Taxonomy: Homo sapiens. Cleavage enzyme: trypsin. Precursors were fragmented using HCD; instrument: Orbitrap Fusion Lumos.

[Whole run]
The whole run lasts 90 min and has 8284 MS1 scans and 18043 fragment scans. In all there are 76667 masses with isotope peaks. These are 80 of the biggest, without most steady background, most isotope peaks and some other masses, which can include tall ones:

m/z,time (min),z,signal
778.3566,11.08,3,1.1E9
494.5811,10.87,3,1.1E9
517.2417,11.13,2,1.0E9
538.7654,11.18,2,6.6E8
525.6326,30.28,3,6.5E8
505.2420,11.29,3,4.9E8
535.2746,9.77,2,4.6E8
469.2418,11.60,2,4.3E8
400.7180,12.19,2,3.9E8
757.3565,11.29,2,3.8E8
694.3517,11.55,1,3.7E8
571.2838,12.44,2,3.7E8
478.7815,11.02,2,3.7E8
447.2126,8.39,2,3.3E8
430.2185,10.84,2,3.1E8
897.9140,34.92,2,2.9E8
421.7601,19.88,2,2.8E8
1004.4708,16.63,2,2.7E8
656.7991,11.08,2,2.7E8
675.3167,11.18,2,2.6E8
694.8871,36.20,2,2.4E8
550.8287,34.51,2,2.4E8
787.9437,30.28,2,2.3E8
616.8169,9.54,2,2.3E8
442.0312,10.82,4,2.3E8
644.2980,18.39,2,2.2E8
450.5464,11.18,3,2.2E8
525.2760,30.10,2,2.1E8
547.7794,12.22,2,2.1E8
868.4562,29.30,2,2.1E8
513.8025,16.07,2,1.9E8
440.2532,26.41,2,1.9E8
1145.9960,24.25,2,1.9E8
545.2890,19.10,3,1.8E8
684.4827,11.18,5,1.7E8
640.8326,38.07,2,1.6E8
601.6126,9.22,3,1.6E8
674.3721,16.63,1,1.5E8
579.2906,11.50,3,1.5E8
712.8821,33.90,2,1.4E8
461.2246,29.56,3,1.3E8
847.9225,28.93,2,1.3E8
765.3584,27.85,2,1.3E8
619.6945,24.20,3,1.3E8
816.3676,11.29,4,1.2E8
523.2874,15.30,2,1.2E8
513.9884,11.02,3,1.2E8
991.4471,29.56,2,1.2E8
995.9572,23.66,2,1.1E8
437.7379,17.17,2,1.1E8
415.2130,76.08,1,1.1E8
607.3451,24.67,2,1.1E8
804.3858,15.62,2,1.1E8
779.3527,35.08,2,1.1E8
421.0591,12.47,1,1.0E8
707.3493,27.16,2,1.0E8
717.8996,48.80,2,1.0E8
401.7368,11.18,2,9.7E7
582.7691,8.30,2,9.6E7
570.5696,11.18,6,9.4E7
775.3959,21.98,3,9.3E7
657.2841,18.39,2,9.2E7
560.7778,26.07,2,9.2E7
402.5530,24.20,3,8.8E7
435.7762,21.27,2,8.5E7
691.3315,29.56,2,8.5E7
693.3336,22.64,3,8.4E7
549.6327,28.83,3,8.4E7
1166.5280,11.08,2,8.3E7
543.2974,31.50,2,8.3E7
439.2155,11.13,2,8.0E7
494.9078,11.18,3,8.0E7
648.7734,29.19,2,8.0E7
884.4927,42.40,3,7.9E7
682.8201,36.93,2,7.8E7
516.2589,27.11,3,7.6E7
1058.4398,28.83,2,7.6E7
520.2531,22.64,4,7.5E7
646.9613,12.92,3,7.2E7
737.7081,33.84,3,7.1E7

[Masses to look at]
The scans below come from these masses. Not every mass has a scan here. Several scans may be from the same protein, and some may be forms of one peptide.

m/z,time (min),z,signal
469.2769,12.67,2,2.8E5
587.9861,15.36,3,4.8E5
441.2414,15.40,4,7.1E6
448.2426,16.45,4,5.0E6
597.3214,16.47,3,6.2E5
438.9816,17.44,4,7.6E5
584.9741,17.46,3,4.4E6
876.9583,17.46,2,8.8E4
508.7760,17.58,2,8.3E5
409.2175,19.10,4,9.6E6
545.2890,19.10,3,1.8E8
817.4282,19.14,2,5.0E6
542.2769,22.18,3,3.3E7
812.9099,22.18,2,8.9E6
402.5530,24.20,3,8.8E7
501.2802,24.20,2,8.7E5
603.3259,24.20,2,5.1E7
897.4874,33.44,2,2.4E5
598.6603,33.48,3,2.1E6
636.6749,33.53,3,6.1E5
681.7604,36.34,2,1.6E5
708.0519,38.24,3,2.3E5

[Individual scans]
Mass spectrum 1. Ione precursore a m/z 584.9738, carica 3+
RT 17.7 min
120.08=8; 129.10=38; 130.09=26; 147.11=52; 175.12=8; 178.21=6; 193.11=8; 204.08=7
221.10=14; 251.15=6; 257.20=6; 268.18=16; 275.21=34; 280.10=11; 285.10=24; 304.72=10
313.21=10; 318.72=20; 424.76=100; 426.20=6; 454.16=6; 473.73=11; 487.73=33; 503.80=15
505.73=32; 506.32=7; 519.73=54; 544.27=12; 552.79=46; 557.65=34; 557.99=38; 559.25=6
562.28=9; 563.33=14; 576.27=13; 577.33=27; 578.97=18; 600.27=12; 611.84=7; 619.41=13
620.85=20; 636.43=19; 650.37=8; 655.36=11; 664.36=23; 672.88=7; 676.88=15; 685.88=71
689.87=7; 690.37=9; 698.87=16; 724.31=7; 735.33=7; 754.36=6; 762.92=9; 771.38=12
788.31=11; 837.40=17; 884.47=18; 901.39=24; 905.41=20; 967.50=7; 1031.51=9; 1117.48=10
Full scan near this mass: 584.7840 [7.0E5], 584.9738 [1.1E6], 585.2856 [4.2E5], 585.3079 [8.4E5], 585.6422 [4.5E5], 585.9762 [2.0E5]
Peptide call: RRPLLPDGTFSSC[+47.9847]KK
Probability: 90%
From: Histone-lysine N-methyltransferase SETD5 (SETD5, Q9C0A6)
Interpreted peaks: 147.11 y1 +K, 275.21 y2 +K, 426.20 y3 +C[+47.9847], 600.27 y5 +SS, 905.41 y8 +GTF, 1117.48 y10 +PD, 559.25 y10²⁺, 313.21 b2 +RR, 636.43 b5 +PLL, 318.72 b5²⁺, 424.76 b7²⁺ +PD, 503.80 b9²⁺ +GT, 577.33 b10²⁺ +F, 620.85 b11²⁺ +S, 664.36 b12²⁺ +S, 129.10 y1-H2O, 130.09 y1-NH3, 257.20 y2-H2O, 506.32 b4-NH3, 619.41 b5-NH3, 611.84 b11-H2O²⁺, 655.36 b12-H2O²⁺, 578.97 parent-H2O³⁺, 454.16 int. SSC[+47.9847]K, 120.08 imm. F

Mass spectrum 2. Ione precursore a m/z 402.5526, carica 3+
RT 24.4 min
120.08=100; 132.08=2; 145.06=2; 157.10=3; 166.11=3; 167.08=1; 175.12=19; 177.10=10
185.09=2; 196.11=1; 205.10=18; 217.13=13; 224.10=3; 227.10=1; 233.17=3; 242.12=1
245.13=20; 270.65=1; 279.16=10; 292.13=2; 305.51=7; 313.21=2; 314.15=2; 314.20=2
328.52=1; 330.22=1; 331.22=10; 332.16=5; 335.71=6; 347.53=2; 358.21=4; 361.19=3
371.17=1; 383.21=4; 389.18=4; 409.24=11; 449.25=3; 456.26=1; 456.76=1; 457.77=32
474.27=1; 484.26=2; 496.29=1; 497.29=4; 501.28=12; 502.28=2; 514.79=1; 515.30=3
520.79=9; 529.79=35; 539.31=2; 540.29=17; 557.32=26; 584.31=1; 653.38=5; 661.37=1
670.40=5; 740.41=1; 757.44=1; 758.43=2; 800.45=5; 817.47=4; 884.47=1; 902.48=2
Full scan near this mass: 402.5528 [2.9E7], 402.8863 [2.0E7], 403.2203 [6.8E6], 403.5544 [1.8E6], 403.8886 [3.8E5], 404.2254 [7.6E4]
Peptide call: FGSPFIPERR
Probability: 99%
From: Histone-lysine N-methyltransferase SETD5 (SETD5, Q9C0A6)
Interpreted peaks: 175.12 y1 +R, 331.22 y2 +R, 166.11 y2²⁺, 557.32 y4 +PE, 279.16 y4²⁺, 670.40 y5 +I, 335.71 y5²⁺, 817.47 y6 +F, 409.24 y6²⁺, 457.77 y7²⁺ +P, 305.51 y7³⁺, 501.28 y8²⁺ +S, 529.79 y9²⁺ +G, 205.10 b2 +FG, 292.13 b3 +S, 389.18 b4 +P, 313.21 y2-H2O, 314.20 y2-NH3, 539.31 y4-H2O, 540.29 y4-NH3, 270.65 y4-NH3²⁺, 653.38 y5-NH3, 800.45 y6-NH3, 449.25 y7-NH3²⁺, 520.79 y9-H2O²⁺, 371.17 b4-H2O, 177.10 a2, 361.19 a4, 145.06 int. GS, 157.10 int. SP-CO, 167.08 int. SP-H2O, 185.09 int. SP, 217.13 int. PF-CO, 224.10 int. GSP-H2O, 227.10 int. PE, 242.12 int. GSP, 245.13 int. PF, 314.15 int. SPF-H2O, 332.16 int. SPF, 358.21 int. PFI, 383.21 int. PER, 496.29 int. IPER, 584.31 int. PFIPE, 740.41 int. PFIPER, 120.08 imm. F

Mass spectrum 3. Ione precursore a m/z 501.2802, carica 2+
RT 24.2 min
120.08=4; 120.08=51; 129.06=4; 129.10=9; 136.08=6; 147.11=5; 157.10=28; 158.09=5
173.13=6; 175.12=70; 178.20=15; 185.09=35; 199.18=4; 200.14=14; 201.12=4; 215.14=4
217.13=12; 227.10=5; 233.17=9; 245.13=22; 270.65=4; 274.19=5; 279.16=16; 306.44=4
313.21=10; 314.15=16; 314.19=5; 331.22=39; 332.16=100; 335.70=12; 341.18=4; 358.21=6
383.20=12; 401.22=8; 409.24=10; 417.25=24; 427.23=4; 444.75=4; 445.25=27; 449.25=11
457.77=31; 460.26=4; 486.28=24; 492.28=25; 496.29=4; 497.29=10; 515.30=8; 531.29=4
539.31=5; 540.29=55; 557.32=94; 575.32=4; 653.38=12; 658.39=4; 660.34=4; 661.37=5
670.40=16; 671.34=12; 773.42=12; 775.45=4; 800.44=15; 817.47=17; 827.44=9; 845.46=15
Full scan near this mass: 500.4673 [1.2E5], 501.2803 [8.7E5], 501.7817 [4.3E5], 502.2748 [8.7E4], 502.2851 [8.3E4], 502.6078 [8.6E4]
Compared with scan 2, this peptide measures about 204.09 Da lighter. The two peak together, so the shorter may have broken off the longer in the ion source. Shared peaks include scan 2's y2, y4, y4²⁺, y5, y5²⁺, y6, y6²⁺ and y7²⁺. Shifted by that mass: that scan's b4 to 185.09 (b2 here).
Peptide call: SPFIPERR
Probability: 99%
From: Histone-lysine N-methyltransferase SETD5 (SETD5, Q9C0A6)
Interpreted peaks: 175.12 y1 +R, 331.22 y2 +R, 557.32 y4 +PE, 279.16 y4²⁺, 670.40 y5 +I, 335.70 y5²⁺, 817.47 y6 +F, 409.24 y6²⁺, 457.77 y7²⁺ +P, 185.09 b2 +SP, 332.16 b3 +F, 445.25 b4 +I, 671.34 b6 +PE, 827.44 b7 +R, 158.09 y1-NH3, 313.21 y2-H2O, 314.19 y2-NH3, 539.31 y4-H2O, 540.29 y4-NH3, 270.65 y4-NH3²⁺, 653.38 y5-NH3, 800.44 y6-NH3, 449.25 y7-NH3²⁺, 314.15 b3-H2O, 427.23 b4-H2O, 157.10 a2, 417.25 a4, 492.28 parent-H2O²⁺, 217.13 int. PF-CO, 227.10 int. PE, 245.13 int. PF, 358.21 int. PFI, 383.20 int. PER, 496.29 int. IPER, 120.08 imm. F

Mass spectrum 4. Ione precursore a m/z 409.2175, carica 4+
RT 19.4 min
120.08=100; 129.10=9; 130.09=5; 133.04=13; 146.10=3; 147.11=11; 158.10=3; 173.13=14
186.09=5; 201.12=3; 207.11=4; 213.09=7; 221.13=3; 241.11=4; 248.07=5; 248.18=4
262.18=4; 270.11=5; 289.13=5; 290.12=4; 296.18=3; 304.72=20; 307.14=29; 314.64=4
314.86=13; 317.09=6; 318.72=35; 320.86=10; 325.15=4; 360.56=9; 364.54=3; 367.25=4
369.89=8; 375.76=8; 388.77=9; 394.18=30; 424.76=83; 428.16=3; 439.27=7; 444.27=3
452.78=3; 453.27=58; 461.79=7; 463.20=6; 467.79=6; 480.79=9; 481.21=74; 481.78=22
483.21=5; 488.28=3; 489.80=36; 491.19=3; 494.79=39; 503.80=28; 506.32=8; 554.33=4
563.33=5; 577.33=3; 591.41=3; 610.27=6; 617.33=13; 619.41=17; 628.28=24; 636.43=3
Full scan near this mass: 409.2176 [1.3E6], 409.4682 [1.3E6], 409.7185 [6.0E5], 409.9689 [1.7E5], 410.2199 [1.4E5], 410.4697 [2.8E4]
Compared with scan 1, this peptide measures about 119.06 Da lighter. Recurring here: scan 1's b5, b5²⁺, b7²⁺, b9²⁺, b10²⁺ and y1. Moved by the same mass: scan 1's y3 to 307.14 (y2 here), y5 to 481.21 (y4 here).
Peptide call: RRPLLPDGTFSSC[+57.0215]K
Probability: 99%
From: Histone-lysine N-methyltransferase SETD5 (SETD5, Q9C0A6)
Interpreted peaks: 147.11 y1 +K, 307.14 y2 +C[+57.0215], 394.18 y3 +S, 481.21 y4 +S, 241.11 y4²⁺, 628.28 y5 +F, 314.64 y5²⁺, 262.18 b4²⁺, 636.43 b5 +L, 318.72 b5²⁺, 367.25 b6²⁺ +P, 424.76 b7²⁺ +D, 453.27 b8²⁺ +G, 503.80 b9²⁺ +T, 577.33 b10²⁺ +F, 129.10 y1-H2O, 130.09 y1-NH3, 289.13 y2-H2O, 290.12 y2-NH3, 463.20 y4-H2O, 610.27 y5-H2O, 296.18 b2-NH3, 506.32 b4-NH3, 619.41 b5-NH3, 444.27 b8-H2O²⁺, 494.79 b9-H2O²⁺, 213.09 int. PD, 248.07 int. SC[+57.0215], 270.11 int. PDG, 120.08 imm. F, 133.04 imm. C(cam)

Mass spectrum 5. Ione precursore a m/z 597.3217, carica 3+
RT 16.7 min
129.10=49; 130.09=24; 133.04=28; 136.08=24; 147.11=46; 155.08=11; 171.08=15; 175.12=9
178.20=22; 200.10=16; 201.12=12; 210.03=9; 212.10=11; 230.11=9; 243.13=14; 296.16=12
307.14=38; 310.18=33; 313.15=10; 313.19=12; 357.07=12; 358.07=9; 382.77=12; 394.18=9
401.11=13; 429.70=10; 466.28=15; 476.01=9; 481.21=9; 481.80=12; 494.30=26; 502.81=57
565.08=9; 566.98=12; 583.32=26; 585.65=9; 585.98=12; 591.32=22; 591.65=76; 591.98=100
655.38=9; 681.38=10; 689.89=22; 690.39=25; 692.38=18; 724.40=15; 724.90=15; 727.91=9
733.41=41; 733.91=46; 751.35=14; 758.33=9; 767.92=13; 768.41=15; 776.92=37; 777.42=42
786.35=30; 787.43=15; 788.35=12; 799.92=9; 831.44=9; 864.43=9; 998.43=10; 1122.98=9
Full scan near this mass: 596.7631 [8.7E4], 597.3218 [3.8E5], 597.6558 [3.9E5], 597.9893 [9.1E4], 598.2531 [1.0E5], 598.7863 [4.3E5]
Compared with scan 4, the neutral mass is about 156.10 Da heavier. Recurring here: that scan's y1, y2, y3 and y4. Shifted by that mass, divided by the ion's charge: that scan's b7²⁺ to 502.81 (b8²⁺ here), b10²⁺ to 655.38 (b11²⁺ here).
Peptide call: RRRPLLPDGTFSSC[+57.0215]K
Probability: 90%
From: Histone-lysine N-methyltransferase SETD5 (SETD5, Q9C0A6)
Interpreted peaks: 147.11 y1 +K, 307.14 y2 +C[+57.0215], 394.18 y3 +S, 481.21 y4 +S, 786.35 y7 +GTF, 998.43 y9 +PD, 502.81 b8²⁺, 655.38 b11²⁺ +GTF, 129.10 y1-H2O, 130.09 y1-NH3, 494.30 b8-NH3²⁺, 689.89 b12-H2O²⁺, 690.39 b12-NH3²⁺, 733.41 b13-H2O²⁺, 733.91 b13-NH3²⁺, 591.32 parent-H2O³⁺, 591.65 parent-NH3³⁺, 133.04 imm. C(cam), 591.98 parent-NH3³⁺ M+1

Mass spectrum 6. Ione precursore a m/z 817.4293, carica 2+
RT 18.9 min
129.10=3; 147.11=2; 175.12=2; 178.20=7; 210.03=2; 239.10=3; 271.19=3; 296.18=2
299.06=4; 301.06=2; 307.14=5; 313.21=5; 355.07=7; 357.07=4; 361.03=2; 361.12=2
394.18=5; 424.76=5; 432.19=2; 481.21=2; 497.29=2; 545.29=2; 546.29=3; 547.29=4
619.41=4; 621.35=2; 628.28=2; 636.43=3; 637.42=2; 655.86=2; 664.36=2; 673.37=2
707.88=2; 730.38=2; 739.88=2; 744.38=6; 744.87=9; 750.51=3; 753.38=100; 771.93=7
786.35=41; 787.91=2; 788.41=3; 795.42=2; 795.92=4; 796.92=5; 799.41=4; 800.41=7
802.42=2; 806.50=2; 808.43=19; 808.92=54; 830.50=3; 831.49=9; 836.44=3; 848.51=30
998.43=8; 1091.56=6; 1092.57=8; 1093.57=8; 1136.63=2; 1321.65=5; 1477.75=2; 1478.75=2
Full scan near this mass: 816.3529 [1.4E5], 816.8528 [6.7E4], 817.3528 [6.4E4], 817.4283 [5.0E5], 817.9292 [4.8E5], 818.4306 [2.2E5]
The same neutral mass as scan 4, at another charge and at about the same time. Recurring here: scan 4's b5, b7²⁺, y1, y2, y3, y4 and y5.
Peptide call: RRPLLPDGTFSSC[+57.0215]K
Probability: 99%
From: Histone-lysine N-methyltransferase SETD5 (SETD5, Q9C0A6)
Interpreted peaks: 147.11 y1 +K, 307.14 y2 +C[+57.0215], 394.18 y3 +S, 481.21 y4 +S, 628.28 y5 +F, 786.35 y7 +GT, 998.43 y9 +PD, 1321.65 y12 +PLL, 1477.75 y13 +R, 313.21 b2 +RR, 636.43 b5 +PLL, 848.51 b7 +PD, 424.76 b7²⁺, 664.36 b12²⁺, 744.38 b13²⁺ +C[+57.0215], 129.10 y1-H2O, 296.18 b2-NH3, 619.41 b5-NH3, 830.50 b7-H2O, 831.49 b7-NH3, 1136.63 b10-NH3, 808.43 parent-H2O²⁺, 808.92 parent-NH3²⁺, 744.87 b13²⁺ M+1, 1478.75 y13 M+1

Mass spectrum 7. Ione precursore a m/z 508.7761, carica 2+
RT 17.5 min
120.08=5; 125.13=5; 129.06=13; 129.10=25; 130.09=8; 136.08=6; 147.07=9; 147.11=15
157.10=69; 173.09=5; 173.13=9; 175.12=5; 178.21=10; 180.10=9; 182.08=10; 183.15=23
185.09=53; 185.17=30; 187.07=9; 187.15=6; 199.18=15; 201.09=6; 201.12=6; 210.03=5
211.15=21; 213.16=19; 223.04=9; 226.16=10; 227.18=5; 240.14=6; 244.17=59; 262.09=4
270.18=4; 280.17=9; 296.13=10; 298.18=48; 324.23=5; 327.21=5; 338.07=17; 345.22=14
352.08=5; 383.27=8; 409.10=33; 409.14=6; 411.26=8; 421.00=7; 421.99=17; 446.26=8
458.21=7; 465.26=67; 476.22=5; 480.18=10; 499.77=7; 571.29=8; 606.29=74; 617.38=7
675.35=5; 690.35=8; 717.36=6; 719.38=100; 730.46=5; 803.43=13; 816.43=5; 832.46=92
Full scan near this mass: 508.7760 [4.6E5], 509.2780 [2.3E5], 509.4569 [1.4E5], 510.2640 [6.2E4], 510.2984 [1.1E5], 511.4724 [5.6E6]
Peptide call: SPLIC[+57.0215]TTPK
Probability: 99%
From: Histone-lysine N-methyltransferase SETD5 (SETD5, Q9C0A6)
Interpreted peaks: 147.11 y1 +K, 244.17 y2 +P, 345.22 y3 +T, 446.26 y4 +T, 606.29 y5 +C[+57.0215], 719.38 y6 +I, 832.46 y7 +L, 465.26 y8²⁺ +P, 185.09 b2 +SP, 298.18 b3 +L, 411.26 b4 +I, 571.29 b5 +C[+57.0215], 129.10 y1-H2O, 130.09 y1-NH3, 226.16 y2-H2O, 327.21 y3-H2O, 280.17 b3-H2O, 157.10 a2, 270.18 a3, 383.27 a4, 499.77 parent-H2O²⁺, 183.15 int. PL-CO, 199.18 int. LI-CO, 211.15 int. PL, 227.18 int. LI, 262.09 int. C[+57.0215]T, 324.23 int. PLI, 476.22 int. IC[+57.0215]TT

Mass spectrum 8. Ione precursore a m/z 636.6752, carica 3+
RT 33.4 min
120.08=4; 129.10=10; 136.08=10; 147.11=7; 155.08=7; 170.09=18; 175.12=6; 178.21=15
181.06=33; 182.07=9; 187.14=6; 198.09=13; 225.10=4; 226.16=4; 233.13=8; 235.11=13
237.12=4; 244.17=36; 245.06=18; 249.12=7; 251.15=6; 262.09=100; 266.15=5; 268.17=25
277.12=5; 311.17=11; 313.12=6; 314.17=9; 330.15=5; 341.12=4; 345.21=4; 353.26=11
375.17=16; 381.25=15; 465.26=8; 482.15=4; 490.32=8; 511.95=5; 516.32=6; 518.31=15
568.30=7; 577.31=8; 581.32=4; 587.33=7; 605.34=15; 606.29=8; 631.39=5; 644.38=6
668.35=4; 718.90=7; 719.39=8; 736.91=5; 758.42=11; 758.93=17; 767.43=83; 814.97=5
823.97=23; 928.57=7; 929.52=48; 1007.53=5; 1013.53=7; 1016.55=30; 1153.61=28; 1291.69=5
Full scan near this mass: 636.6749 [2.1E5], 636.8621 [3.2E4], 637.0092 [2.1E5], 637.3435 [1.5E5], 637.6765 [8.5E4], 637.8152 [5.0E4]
Against scan 7, this peptide measures about 891.47 Da heavier. Shared peaks include that scan's y1, y2, y3, y5 and y8²⁺.
Peptide call: NM[+15.9949]LPGLIHSPLIC[+57.0215]TTPK
Probability: 99%
From: Histone-lysine N-methyltransferase SETD5 (SETD5, Q9C0A6)
Interpreted peaks: 147.11 y1 +K, 244.17 y2 +P, 345.21 y3 +T, 606.29 y5 +C[+57.0215]T, 929.52 y8 +PLI, 465.26 y8²⁺, 1016.55 y9 +S, 1153.61 y10 +H, 577.31 y10²⁺, 718.90 y13²⁺ +GLI, 767.43 y14²⁺ +P, 511.95 y14³⁺, 823.97 y15²⁺ +L, 262.09 b2 +NM[+15.9949], 375.17 b3 +L, 129.10 y1-H2O, 226.16 y2-H2O, 568.30 y10-H2O²⁺, 758.42 y14-H2O²⁺, 814.97 y15-H2O²⁺, 198.09 b2-CH4SO, 245.06 b2-NH3, 311.17 b3-CH4SO, 155.08 int. PG, 225.10 int. HS, 251.15 int. IH, 268.17 int. LPG, 381.25 int. LPGL, 518.31 int. PGLIH, 605.34 int. PGLIHS, 758.93 y14-H2O²⁺ M+1

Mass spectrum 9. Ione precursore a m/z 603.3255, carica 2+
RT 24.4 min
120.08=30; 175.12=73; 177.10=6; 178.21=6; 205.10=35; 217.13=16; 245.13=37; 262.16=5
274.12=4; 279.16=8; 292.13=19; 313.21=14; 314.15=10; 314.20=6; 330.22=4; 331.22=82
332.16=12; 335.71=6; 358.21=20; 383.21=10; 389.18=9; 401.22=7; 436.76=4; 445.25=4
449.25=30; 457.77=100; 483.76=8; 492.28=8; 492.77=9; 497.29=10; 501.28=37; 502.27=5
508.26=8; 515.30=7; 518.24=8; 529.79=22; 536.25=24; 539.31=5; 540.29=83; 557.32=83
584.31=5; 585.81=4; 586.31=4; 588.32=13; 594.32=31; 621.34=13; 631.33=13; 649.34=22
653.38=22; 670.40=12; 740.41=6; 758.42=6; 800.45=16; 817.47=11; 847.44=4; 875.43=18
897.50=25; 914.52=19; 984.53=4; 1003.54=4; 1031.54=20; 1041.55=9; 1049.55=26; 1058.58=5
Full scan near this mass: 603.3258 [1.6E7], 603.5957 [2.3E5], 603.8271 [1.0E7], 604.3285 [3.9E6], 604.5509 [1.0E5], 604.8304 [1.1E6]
The same neutral mass as scan 2, at another charge and at about the same time. The peaks in common include that scan's y2, y4, y5, y5²⁺, y6, y7²⁺, y8²⁺ and y9²⁺.
Peptide call: FGSPFIPERR
Probability: 99%
From: Histone-lysine N-methyltransferase SETD5 (SETD5, Q9C0A6)
Interpreted peaks: 175.12 y1 +R, 331.22 y2 +R, 557.32 y4 +PE, 670.40 y5 +I, 335.71 y5²⁺, 817.47 y6 +F, 914.52 y7 +P, 457.77 y7²⁺, 501.28 y8²⁺ +S, 1058.58 y9 +G, 529.79 y9²⁺, 205.10 b2 +FG, 292.13 b3 +S, 389.18 b4 +P, 536.25 b5 +F, 649.34 b6 +I, 875.43 b8 +PE, 1031.54 b9 +R, 313.21 y2-H2O, 314.20 y2-NH3, 539.31 y4-H2O, 540.29 y4-NH3, 653.38 y5-NH3, 800.45 y6-NH3, 897.50 y7-NH3, 449.25 y7-NH3²⁺, 984.53 y8-NH3, 492.28 y8-H2O²⁺, 492.77 y8-NH3²⁺, 1041.55 y9-NH3, 274.12 b3-H2O, 518.24 b5-H2O, 631.33 b6-H2O, 177.10 a2, 508.26 a5, 621.34 a6, 847.44 a8, 1003.54 a9, 594.32 parent-H2O²⁺, 217.13 int. PF-CO, 245.13 int. PF, 314.15 int. SPF-H2O, 332.16 int. SPF, 358.21 int. PFI, 383.21 int. PER, 445.25 int. SPFI, 584.31 int. PFIPE, 740.41 int. PFIPER, 120.08 imm. F

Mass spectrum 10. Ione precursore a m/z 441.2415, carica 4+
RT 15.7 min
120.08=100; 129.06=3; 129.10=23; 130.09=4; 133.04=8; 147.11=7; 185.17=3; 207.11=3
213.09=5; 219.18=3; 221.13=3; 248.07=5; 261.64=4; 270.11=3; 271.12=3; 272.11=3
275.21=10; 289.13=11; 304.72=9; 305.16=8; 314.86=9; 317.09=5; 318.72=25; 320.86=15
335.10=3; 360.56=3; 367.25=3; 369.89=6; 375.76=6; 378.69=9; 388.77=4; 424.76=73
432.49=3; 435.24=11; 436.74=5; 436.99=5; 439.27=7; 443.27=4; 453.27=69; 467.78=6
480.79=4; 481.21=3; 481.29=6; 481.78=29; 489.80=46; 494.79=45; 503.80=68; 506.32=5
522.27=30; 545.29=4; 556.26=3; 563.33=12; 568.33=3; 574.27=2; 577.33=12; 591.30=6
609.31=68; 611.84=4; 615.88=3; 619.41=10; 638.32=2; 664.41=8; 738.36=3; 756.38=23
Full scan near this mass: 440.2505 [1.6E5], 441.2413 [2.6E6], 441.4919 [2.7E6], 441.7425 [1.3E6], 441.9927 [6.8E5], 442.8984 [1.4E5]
Against scan 1, the neutral mass is about 9.04 Da heavier. Recurring here: scan 1's b5²⁺, b7²⁺, b9²⁺, b10²⁺, y1 and y2. Moved by the same mass: scan 1's y3 to 435.24, y5 to 609.31.
Peptide call: RRPLLPDGTFSSC[+57.0215]KK
Probability: 99%
From: Histone-lysine N-methyltransferase SETD5 (SETD5, Q9C0A6)
Interpreted peaks: 147.11 y1 +K, 275.21 y2 +K, 435.24 y3 +C[+57.0215], 522.27 y4 +S, 261.64 y4²⁺, 609.31 y5 +S, 305.16 y5²⁺, 756.38 y6 +F, 378.69 y6²⁺, 318.72 b5²⁺, 367.25 b6²⁺ +P, 424.76 b7²⁺ +D, 453.27 b8²⁺ +G, 503.80 b9²⁺ +T, 577.33 b10²⁺ +F, 129.10 y1-H2O, 130.09 y1-NH3, 591.30 y5-H2O, 738.36 y6-H2O, 506.32 b4-NH3, 619.41 b5-NH3, 494.79 b9-H2O²⁺, 568.33 b10-H2O²⁺, 611.84 b11-H2O²⁺, 436.74 parent-H2O⁴⁺, 436.99 parent-NH3⁴⁺, 213.09 int. PD, 248.07 int. SC[+57.0215], 270.11 int. PDG, 289.13 int. C[+57.0215]K, 317.09 int. SSC[+57.0215]-H2O, 335.10 int. SSC[+57.0215], 120.08 imm. F, 133.04 imm. C(cam)

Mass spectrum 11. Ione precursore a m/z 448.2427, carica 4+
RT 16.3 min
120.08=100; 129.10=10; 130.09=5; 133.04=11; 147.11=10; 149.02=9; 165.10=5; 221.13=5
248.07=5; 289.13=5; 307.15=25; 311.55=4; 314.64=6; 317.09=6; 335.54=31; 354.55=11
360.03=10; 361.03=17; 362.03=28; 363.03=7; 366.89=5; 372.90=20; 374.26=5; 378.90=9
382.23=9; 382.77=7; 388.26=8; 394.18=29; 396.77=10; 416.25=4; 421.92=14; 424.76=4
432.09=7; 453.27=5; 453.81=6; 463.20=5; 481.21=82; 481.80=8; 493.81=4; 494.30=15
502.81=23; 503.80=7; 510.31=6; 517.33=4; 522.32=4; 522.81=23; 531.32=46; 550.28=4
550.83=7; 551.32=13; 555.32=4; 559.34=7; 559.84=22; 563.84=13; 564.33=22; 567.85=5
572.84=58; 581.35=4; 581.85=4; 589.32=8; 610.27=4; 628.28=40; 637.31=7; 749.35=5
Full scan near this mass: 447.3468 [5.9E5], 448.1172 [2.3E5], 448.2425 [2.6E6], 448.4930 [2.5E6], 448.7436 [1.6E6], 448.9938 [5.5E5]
The same neutral mass as scan 5, in a different charge state and at about the same time. Shared peaks include scan 5's b8²⁺, y1, y2, y3 and y4.
Peptide call: RRRPLLPDGTFSSC[+57.0215]K
Probability: 99%
From: Histone-lysine N-methyltransferase SETD5 (SETD5, Q9C0A6)
Interpreted peaks: 147.11 y1 +K, 307.15 y2 +C[+57.0215], 394.18 y3 +S, 481.21 y4 +S, 628.28 y5 +F, 314.64 y5²⁺, 396.77 b6²⁺, 502.81 b8²⁺ +PD, 335.54 b8³⁺, 531.32 b9²⁺ +G, 354.55 b9³⁺, 581.85 b10²⁺ +T, 129.10 y1-H2O, 130.09 y1-NH3, 289.13 y2-H2O, 463.20 y4-H2O, 610.27 y5-H2O, 388.26 b6-NH3²⁺, 493.81 b8-H2O²⁺, 494.30 b8-NH3²⁺, 522.32 b9-H2O²⁺, 522.81 b9-NH3²⁺, 572.84 b10-H2O²⁺, 248.07 int. SC[+57.0215], 120.08 imm. F, 133.04 imm. C(cam)

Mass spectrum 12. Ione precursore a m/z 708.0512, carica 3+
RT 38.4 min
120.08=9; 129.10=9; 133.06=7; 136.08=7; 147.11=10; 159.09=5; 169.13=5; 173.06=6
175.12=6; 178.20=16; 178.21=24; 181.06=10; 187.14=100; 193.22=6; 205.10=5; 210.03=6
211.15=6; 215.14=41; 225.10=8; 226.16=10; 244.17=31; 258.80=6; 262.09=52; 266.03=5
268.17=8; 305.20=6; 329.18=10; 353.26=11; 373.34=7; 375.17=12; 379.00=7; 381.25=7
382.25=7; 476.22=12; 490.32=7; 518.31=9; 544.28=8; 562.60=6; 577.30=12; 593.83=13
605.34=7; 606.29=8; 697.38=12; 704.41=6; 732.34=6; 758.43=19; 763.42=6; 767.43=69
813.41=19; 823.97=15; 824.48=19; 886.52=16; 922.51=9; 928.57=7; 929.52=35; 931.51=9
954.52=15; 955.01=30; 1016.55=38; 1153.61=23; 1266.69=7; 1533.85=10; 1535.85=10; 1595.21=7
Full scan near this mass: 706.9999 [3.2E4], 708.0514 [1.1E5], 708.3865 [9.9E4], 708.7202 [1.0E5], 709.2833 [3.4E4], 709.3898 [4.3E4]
Relative to scan 8, the neutral mass is about 214.13 Da heavier. Recurring here: that scan's y2, y5, y8, y9, y10, y10²⁺, y14²⁺ and y15²⁺. Moved by the same mass: that scan's b2 to 476.22 (b4 here).
Peptide call: TLNM[+15.9949]LPGLIHSPLIC[+57.0215]TTPK
Probability: 99%
From: Histone-lysine N-methyltransferase SETD5 (SETD5, Q9C0A6)
Interpreted peaks: 147.11 y1 +K, 244.17 y2 +P, 606.29 y5 +C[+57.0215]TT, 929.52 y8 +PLI, 1016.55 y9 +S, 1153.61 y10 +H, 577.30 y10²⁺, 1266.69 y11 +I, 1533.85 y14 +PGL, 767.43 y14²⁺, 823.97 y15²⁺ +L, 954.52 y17²⁺ +NM[+15.9949], 215.14 b2 +TL, 329.18 b3 +N, 476.22 b4 +M[+15.9949], 129.10 y1-H2O, 226.16 y2-H2O, 758.43 y14-H2O²⁺, 922.51 y17-CH4SO²⁺, 187.14 a2, 211.15 int. LP, 225.10 int. HS, 262.09 int. NM[+15.9949], 268.17 int. LPG, 375.17 int. LNM[+15.9949], 381.25 int. LPGL, 518.31 int. PGLIH, 605.34 int. PGLIHS, 824.48 y15²⁺ M+1, 955.01 y17²⁺ M+1

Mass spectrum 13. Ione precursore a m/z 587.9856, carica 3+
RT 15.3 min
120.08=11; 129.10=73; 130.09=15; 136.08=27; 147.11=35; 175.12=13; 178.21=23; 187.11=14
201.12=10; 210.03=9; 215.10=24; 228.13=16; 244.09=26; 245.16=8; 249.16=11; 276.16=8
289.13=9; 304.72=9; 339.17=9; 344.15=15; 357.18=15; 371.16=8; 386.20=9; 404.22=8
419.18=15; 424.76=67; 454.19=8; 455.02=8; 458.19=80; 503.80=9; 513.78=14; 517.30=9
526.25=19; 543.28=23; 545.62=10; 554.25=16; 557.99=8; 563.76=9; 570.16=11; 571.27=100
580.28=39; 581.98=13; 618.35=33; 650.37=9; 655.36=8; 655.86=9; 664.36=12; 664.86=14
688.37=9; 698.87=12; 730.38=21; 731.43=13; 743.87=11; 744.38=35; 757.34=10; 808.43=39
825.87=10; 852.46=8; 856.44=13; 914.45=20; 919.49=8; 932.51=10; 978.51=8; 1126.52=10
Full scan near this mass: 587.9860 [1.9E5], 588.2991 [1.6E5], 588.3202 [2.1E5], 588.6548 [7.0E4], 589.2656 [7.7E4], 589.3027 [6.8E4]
Same neutral mass as scan 10, at another charge and at about the same time. Shared peaks include scan 10's b7²⁺, b9²⁺ and y1.
Peptide call: RRPLLPDGTFSSC[+57.0215]KK
Probability: 90%
From: Histone-lysine N-methyltransferase SETD5 (SETD5, Q9C0A6)
Interpreted peaks: 147.11 y1 +K, 914.45 y8, 1126.52 y10 +PD, 563.76 y10²⁺, 424.76 b7²⁺, 503.80 b9²⁺ +GT, 664.36 b12²⁺ +FSS, 744.38 b13²⁺ +C[+57.0215], 808.43 b14²⁺ +K, 129.10 y1-H2O, 130.09 y1-NH3, 655.36 b12-H2O²⁺, 581.98 parent-H2O³⁺, 371.16 int. PDGT, 120.08 imm. F, 655.86 b12-H2O²⁺ M+1, 664.86 b12²⁺ M+1

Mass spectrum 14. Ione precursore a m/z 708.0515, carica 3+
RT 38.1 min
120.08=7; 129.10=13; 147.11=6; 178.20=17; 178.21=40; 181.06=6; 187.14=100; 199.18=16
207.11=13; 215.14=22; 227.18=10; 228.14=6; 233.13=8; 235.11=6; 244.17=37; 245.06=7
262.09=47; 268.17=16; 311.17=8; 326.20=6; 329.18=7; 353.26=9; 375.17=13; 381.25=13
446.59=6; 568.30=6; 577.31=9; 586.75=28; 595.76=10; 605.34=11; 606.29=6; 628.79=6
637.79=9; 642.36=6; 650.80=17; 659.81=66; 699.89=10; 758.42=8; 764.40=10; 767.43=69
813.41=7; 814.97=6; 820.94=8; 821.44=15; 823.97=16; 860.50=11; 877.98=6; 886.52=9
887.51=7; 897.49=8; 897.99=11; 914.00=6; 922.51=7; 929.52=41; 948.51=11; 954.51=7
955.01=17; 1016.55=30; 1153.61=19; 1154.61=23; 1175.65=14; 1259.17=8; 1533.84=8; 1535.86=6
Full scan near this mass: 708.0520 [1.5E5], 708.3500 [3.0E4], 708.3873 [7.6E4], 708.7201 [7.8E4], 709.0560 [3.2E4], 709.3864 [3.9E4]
Same precursor as scan 12 and at about the same time. The peaks in common include scan 12's y8, y9, y10, y10²⁺, y14, y14²⁺, y15²⁺ and y17²⁺.
Peptide call: TLNM[+15.9949]LPGLIHSPLIC[+57.0215]TTPK
Probability: 99%
From: Histone-lysine N-methyltransferase SETD5 (SETD5, Q9C0A6)
Interpreted peaks: 147.11 y1 +K, 244.17 y2 +P, 606.29 y5 +C[+57.0215]TT, 929.52 y8 +PLI, 1016.55 y9 +S, 1153.61 y10 +H, 577.31 y10²⁺, 1533.84 y14, 767.43 y14²⁺, 823.97 y15²⁺ +L, 897.49 y16²⁺ +M[+15.9949], 954.51 y17²⁺ +N, 215.14 b2 +TL, 329.18 b3 +N, 129.10 y1-H2O, 568.30 y10-H2O²⁺, 758.42 y14-H2O²⁺, 814.97 y15-H2O²⁺, 922.51 y17-CH4SO²⁺, 311.17 b3-H2O, 187.14 a2, 199.18 int. LI-CO, 227.18 int. LI, 228.14 int. LN, 262.09 int. NM[+15.9949], 268.17 int. LPG, 375.17 int. LNM[+15.9949], 381.25 int. LPGL, 605.34 int. PGLIHS, 897.99 y16²⁺ M+1, 1154.61 y10 M+1

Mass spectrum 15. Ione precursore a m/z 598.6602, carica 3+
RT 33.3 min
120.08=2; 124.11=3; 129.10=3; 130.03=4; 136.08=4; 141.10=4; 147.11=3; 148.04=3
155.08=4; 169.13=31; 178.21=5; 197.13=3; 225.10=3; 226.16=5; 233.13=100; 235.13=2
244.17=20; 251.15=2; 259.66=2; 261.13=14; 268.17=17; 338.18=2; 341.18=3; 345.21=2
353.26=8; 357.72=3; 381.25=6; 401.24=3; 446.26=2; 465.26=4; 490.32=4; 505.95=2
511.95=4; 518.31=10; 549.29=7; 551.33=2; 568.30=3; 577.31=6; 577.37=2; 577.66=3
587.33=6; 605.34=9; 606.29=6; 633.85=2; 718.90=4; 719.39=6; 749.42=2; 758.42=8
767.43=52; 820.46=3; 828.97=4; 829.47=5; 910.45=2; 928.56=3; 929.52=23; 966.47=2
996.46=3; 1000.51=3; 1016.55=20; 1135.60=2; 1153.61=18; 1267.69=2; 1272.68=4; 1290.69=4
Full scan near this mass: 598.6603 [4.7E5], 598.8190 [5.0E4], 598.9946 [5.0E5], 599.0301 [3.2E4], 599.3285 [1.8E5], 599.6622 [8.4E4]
Against scan 8, the neutral mass is about 114.04 Da lighter. Recurring here: that scan's y8, y8²⁺, y9, y10, y10²⁺, y13²⁺, y14²⁺ and y14³⁺. Moved by the same mass: that scan's b3 to 261.13 (b2 here).
Peptide call: M[+15.9949]LPGLIHSPLIC[+57.0215]TTPK
Probability: 99%
From: Histone-lysine N-methyltransferase SETD5 (SETD5, Q9C0A6)
Interpreted peaks: 147.11 y1 +K, 244.17 y2 +P, 345.21 y3 +T, 446.26 y4 +T, 606.29 y5 +C[+57.0215], 719.39 y6 +I, 929.52 y8 +PL, 465.26 y8²⁺, 1016.55 y9 +S, 1153.61 y10 +H, 577.31 y10²⁺, 633.85 y11²⁺ +I, 718.90 y13²⁺ +GL, 767.43 y14²⁺ +P, 511.95 y14³⁺, 261.13 b2 +M[+15.9949]L, 129.10 y1-H2O, 226.16 y2-H2O, 1135.60 y10-H2O, 568.30 y10-H2O²⁺, 758.42 y14-H2O²⁺, 197.13 b2-CH4SO, 577.37 b6-CH4SO, 233.13 a2, 155.08 int. PG, 225.10 int. HS, 251.15 int. IH, 268.17 int. LPG, 338.18 int. IHS, 381.25 int. LPGL, 518.31 int. PGLIH, 605.34 int. PGLIHS

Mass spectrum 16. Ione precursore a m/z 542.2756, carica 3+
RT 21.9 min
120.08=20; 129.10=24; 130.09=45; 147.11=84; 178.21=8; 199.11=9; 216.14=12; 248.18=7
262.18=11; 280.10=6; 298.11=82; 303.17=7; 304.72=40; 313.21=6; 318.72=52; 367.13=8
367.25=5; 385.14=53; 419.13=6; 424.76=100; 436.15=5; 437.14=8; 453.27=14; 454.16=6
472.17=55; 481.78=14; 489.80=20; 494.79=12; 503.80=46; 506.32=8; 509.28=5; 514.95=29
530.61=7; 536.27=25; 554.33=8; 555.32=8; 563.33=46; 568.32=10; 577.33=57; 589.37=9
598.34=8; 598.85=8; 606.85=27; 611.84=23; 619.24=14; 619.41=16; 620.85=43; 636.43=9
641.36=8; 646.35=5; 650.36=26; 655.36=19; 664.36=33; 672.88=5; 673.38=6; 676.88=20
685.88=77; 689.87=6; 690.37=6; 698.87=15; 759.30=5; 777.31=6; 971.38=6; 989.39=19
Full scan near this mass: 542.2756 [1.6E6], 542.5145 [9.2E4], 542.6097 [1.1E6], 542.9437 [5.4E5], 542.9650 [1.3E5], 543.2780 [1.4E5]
Relative to scan 4, this peptide measures about 9.04 Da lighter. The peaks in common include scan 4's b5, b5²⁺, b6²⁺, b7²⁺, b8²⁺, b9²⁺, b10²⁺ and y1. Shifted by that mass: scan 4's y2 to 298.11, y3 to 385.14, y4 to 472.17, y5 to 619.24.
Peptide call: RRPLLPDGTFSSC[+47.9847]K
Probability: 90%
From: Histone-lysine N-methyltransferase SETD5 (SETD5, Q9C0A6)
Interpreted peaks: 147.11 y1 +K, 298.11 y2 +C[+47.9847], 385.14 y3 +S, 472.17 y4 +S, 619.24 y5 +F, 777.31 y7 +GT, 989.39 y9 +PD, 313.21 b2 +RR, 262.18 b4²⁺ +PL, 636.43 b5 +L, 318.72 b5²⁺, 367.25 b6²⁺ +P, 424.76 b7²⁺ +D, 453.27 b8²⁺ +G, 503.80 b9²⁺ +T, 577.33 b10²⁺ +F, 620.85 b11²⁺ +S, 664.36 b12²⁺ +S, 129.10 y1-H2O, 130.09 y1-NH3, 280.10 y2-H2O, 367.13 y3-H2O, 454.16 y4-H2O, 759.30 y7-H2O, 971.38 y9-H2O, 506.32 b4-NH3, 619.41 b5-NH3, 494.79 b9-H2O²⁺, 568.32 b10-H2O²⁺, 611.84 b11-H2O²⁺, 655.36 b12-H2O²⁺, 536.27 parent-H2O³⁺, 120.08 imm. F

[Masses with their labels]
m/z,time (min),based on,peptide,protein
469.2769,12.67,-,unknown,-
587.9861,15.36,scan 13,RRPLLPDGTFSSC[+57.0215]KK,SETD5
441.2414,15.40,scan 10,RRPLLPDGTFSSC[+57.0215]KK,SETD5
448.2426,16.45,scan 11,RRRPLLPDGTFSSC[+57.0215]K,SETD5
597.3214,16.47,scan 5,RRRPLLPDGTFSSC[+57.0215]K,SETD5
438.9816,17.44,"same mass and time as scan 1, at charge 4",RRPLLPDGTFSSC[+47.9847]KK,SETD5
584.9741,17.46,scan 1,RRPLLPDGTFSSC[+47.9847]KK,SETD5
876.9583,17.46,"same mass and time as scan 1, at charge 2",RRPLLPDGTFSSC[+47.9847]KK,SETD5
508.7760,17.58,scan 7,SPLIC[+57.0215]TTPK,SETD5
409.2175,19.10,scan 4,RRPLLPDGTFSSC[+57.0215]K,SETD5
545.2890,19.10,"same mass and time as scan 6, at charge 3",RRPLLPDGTFSSC[+57.0215]K,SETD5
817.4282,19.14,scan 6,RRPLLPDGTFSSC[+57.0215]K,SETD5
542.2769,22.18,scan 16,RRPLLPDGTFSSC[+47.9847]K,SETD5
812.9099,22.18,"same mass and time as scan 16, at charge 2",RRPLLPDGTFSSC[+47.9847]K,SETD5
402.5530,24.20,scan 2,FGSPFIPERR,SETD5
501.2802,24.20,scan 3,SPFIPERR,SETD5
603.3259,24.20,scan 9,FGSPFIPERR,SETD5
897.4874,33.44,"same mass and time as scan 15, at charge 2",M[+15.9949]LPGLIHSPLIC[+57.0215]TTPK,SETD5
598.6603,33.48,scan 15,M[+15.9949]LPGLIHSPLIC[+57.0215]TTPK,SETD5
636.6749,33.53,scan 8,NM[+15.9949]LPGLIHSPLIC[+57.0215]TTPK,SETD5
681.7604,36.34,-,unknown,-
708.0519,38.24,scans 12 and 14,TLNM[+15.9949]LPGLIHSPLIC[+57.0215]TTPK,SETD5

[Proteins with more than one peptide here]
- Scans 1, 2, 3, 4, 5, 6, 7, 8, 9, 10, 11, 12, 13, 14, 15 and 16: 9 peptides of Histone-lysine N-methyltransferase SETD5 (SETD5, Q9C0A6). These scans cover residues 735-753 and 758-782 of its 1442 residues.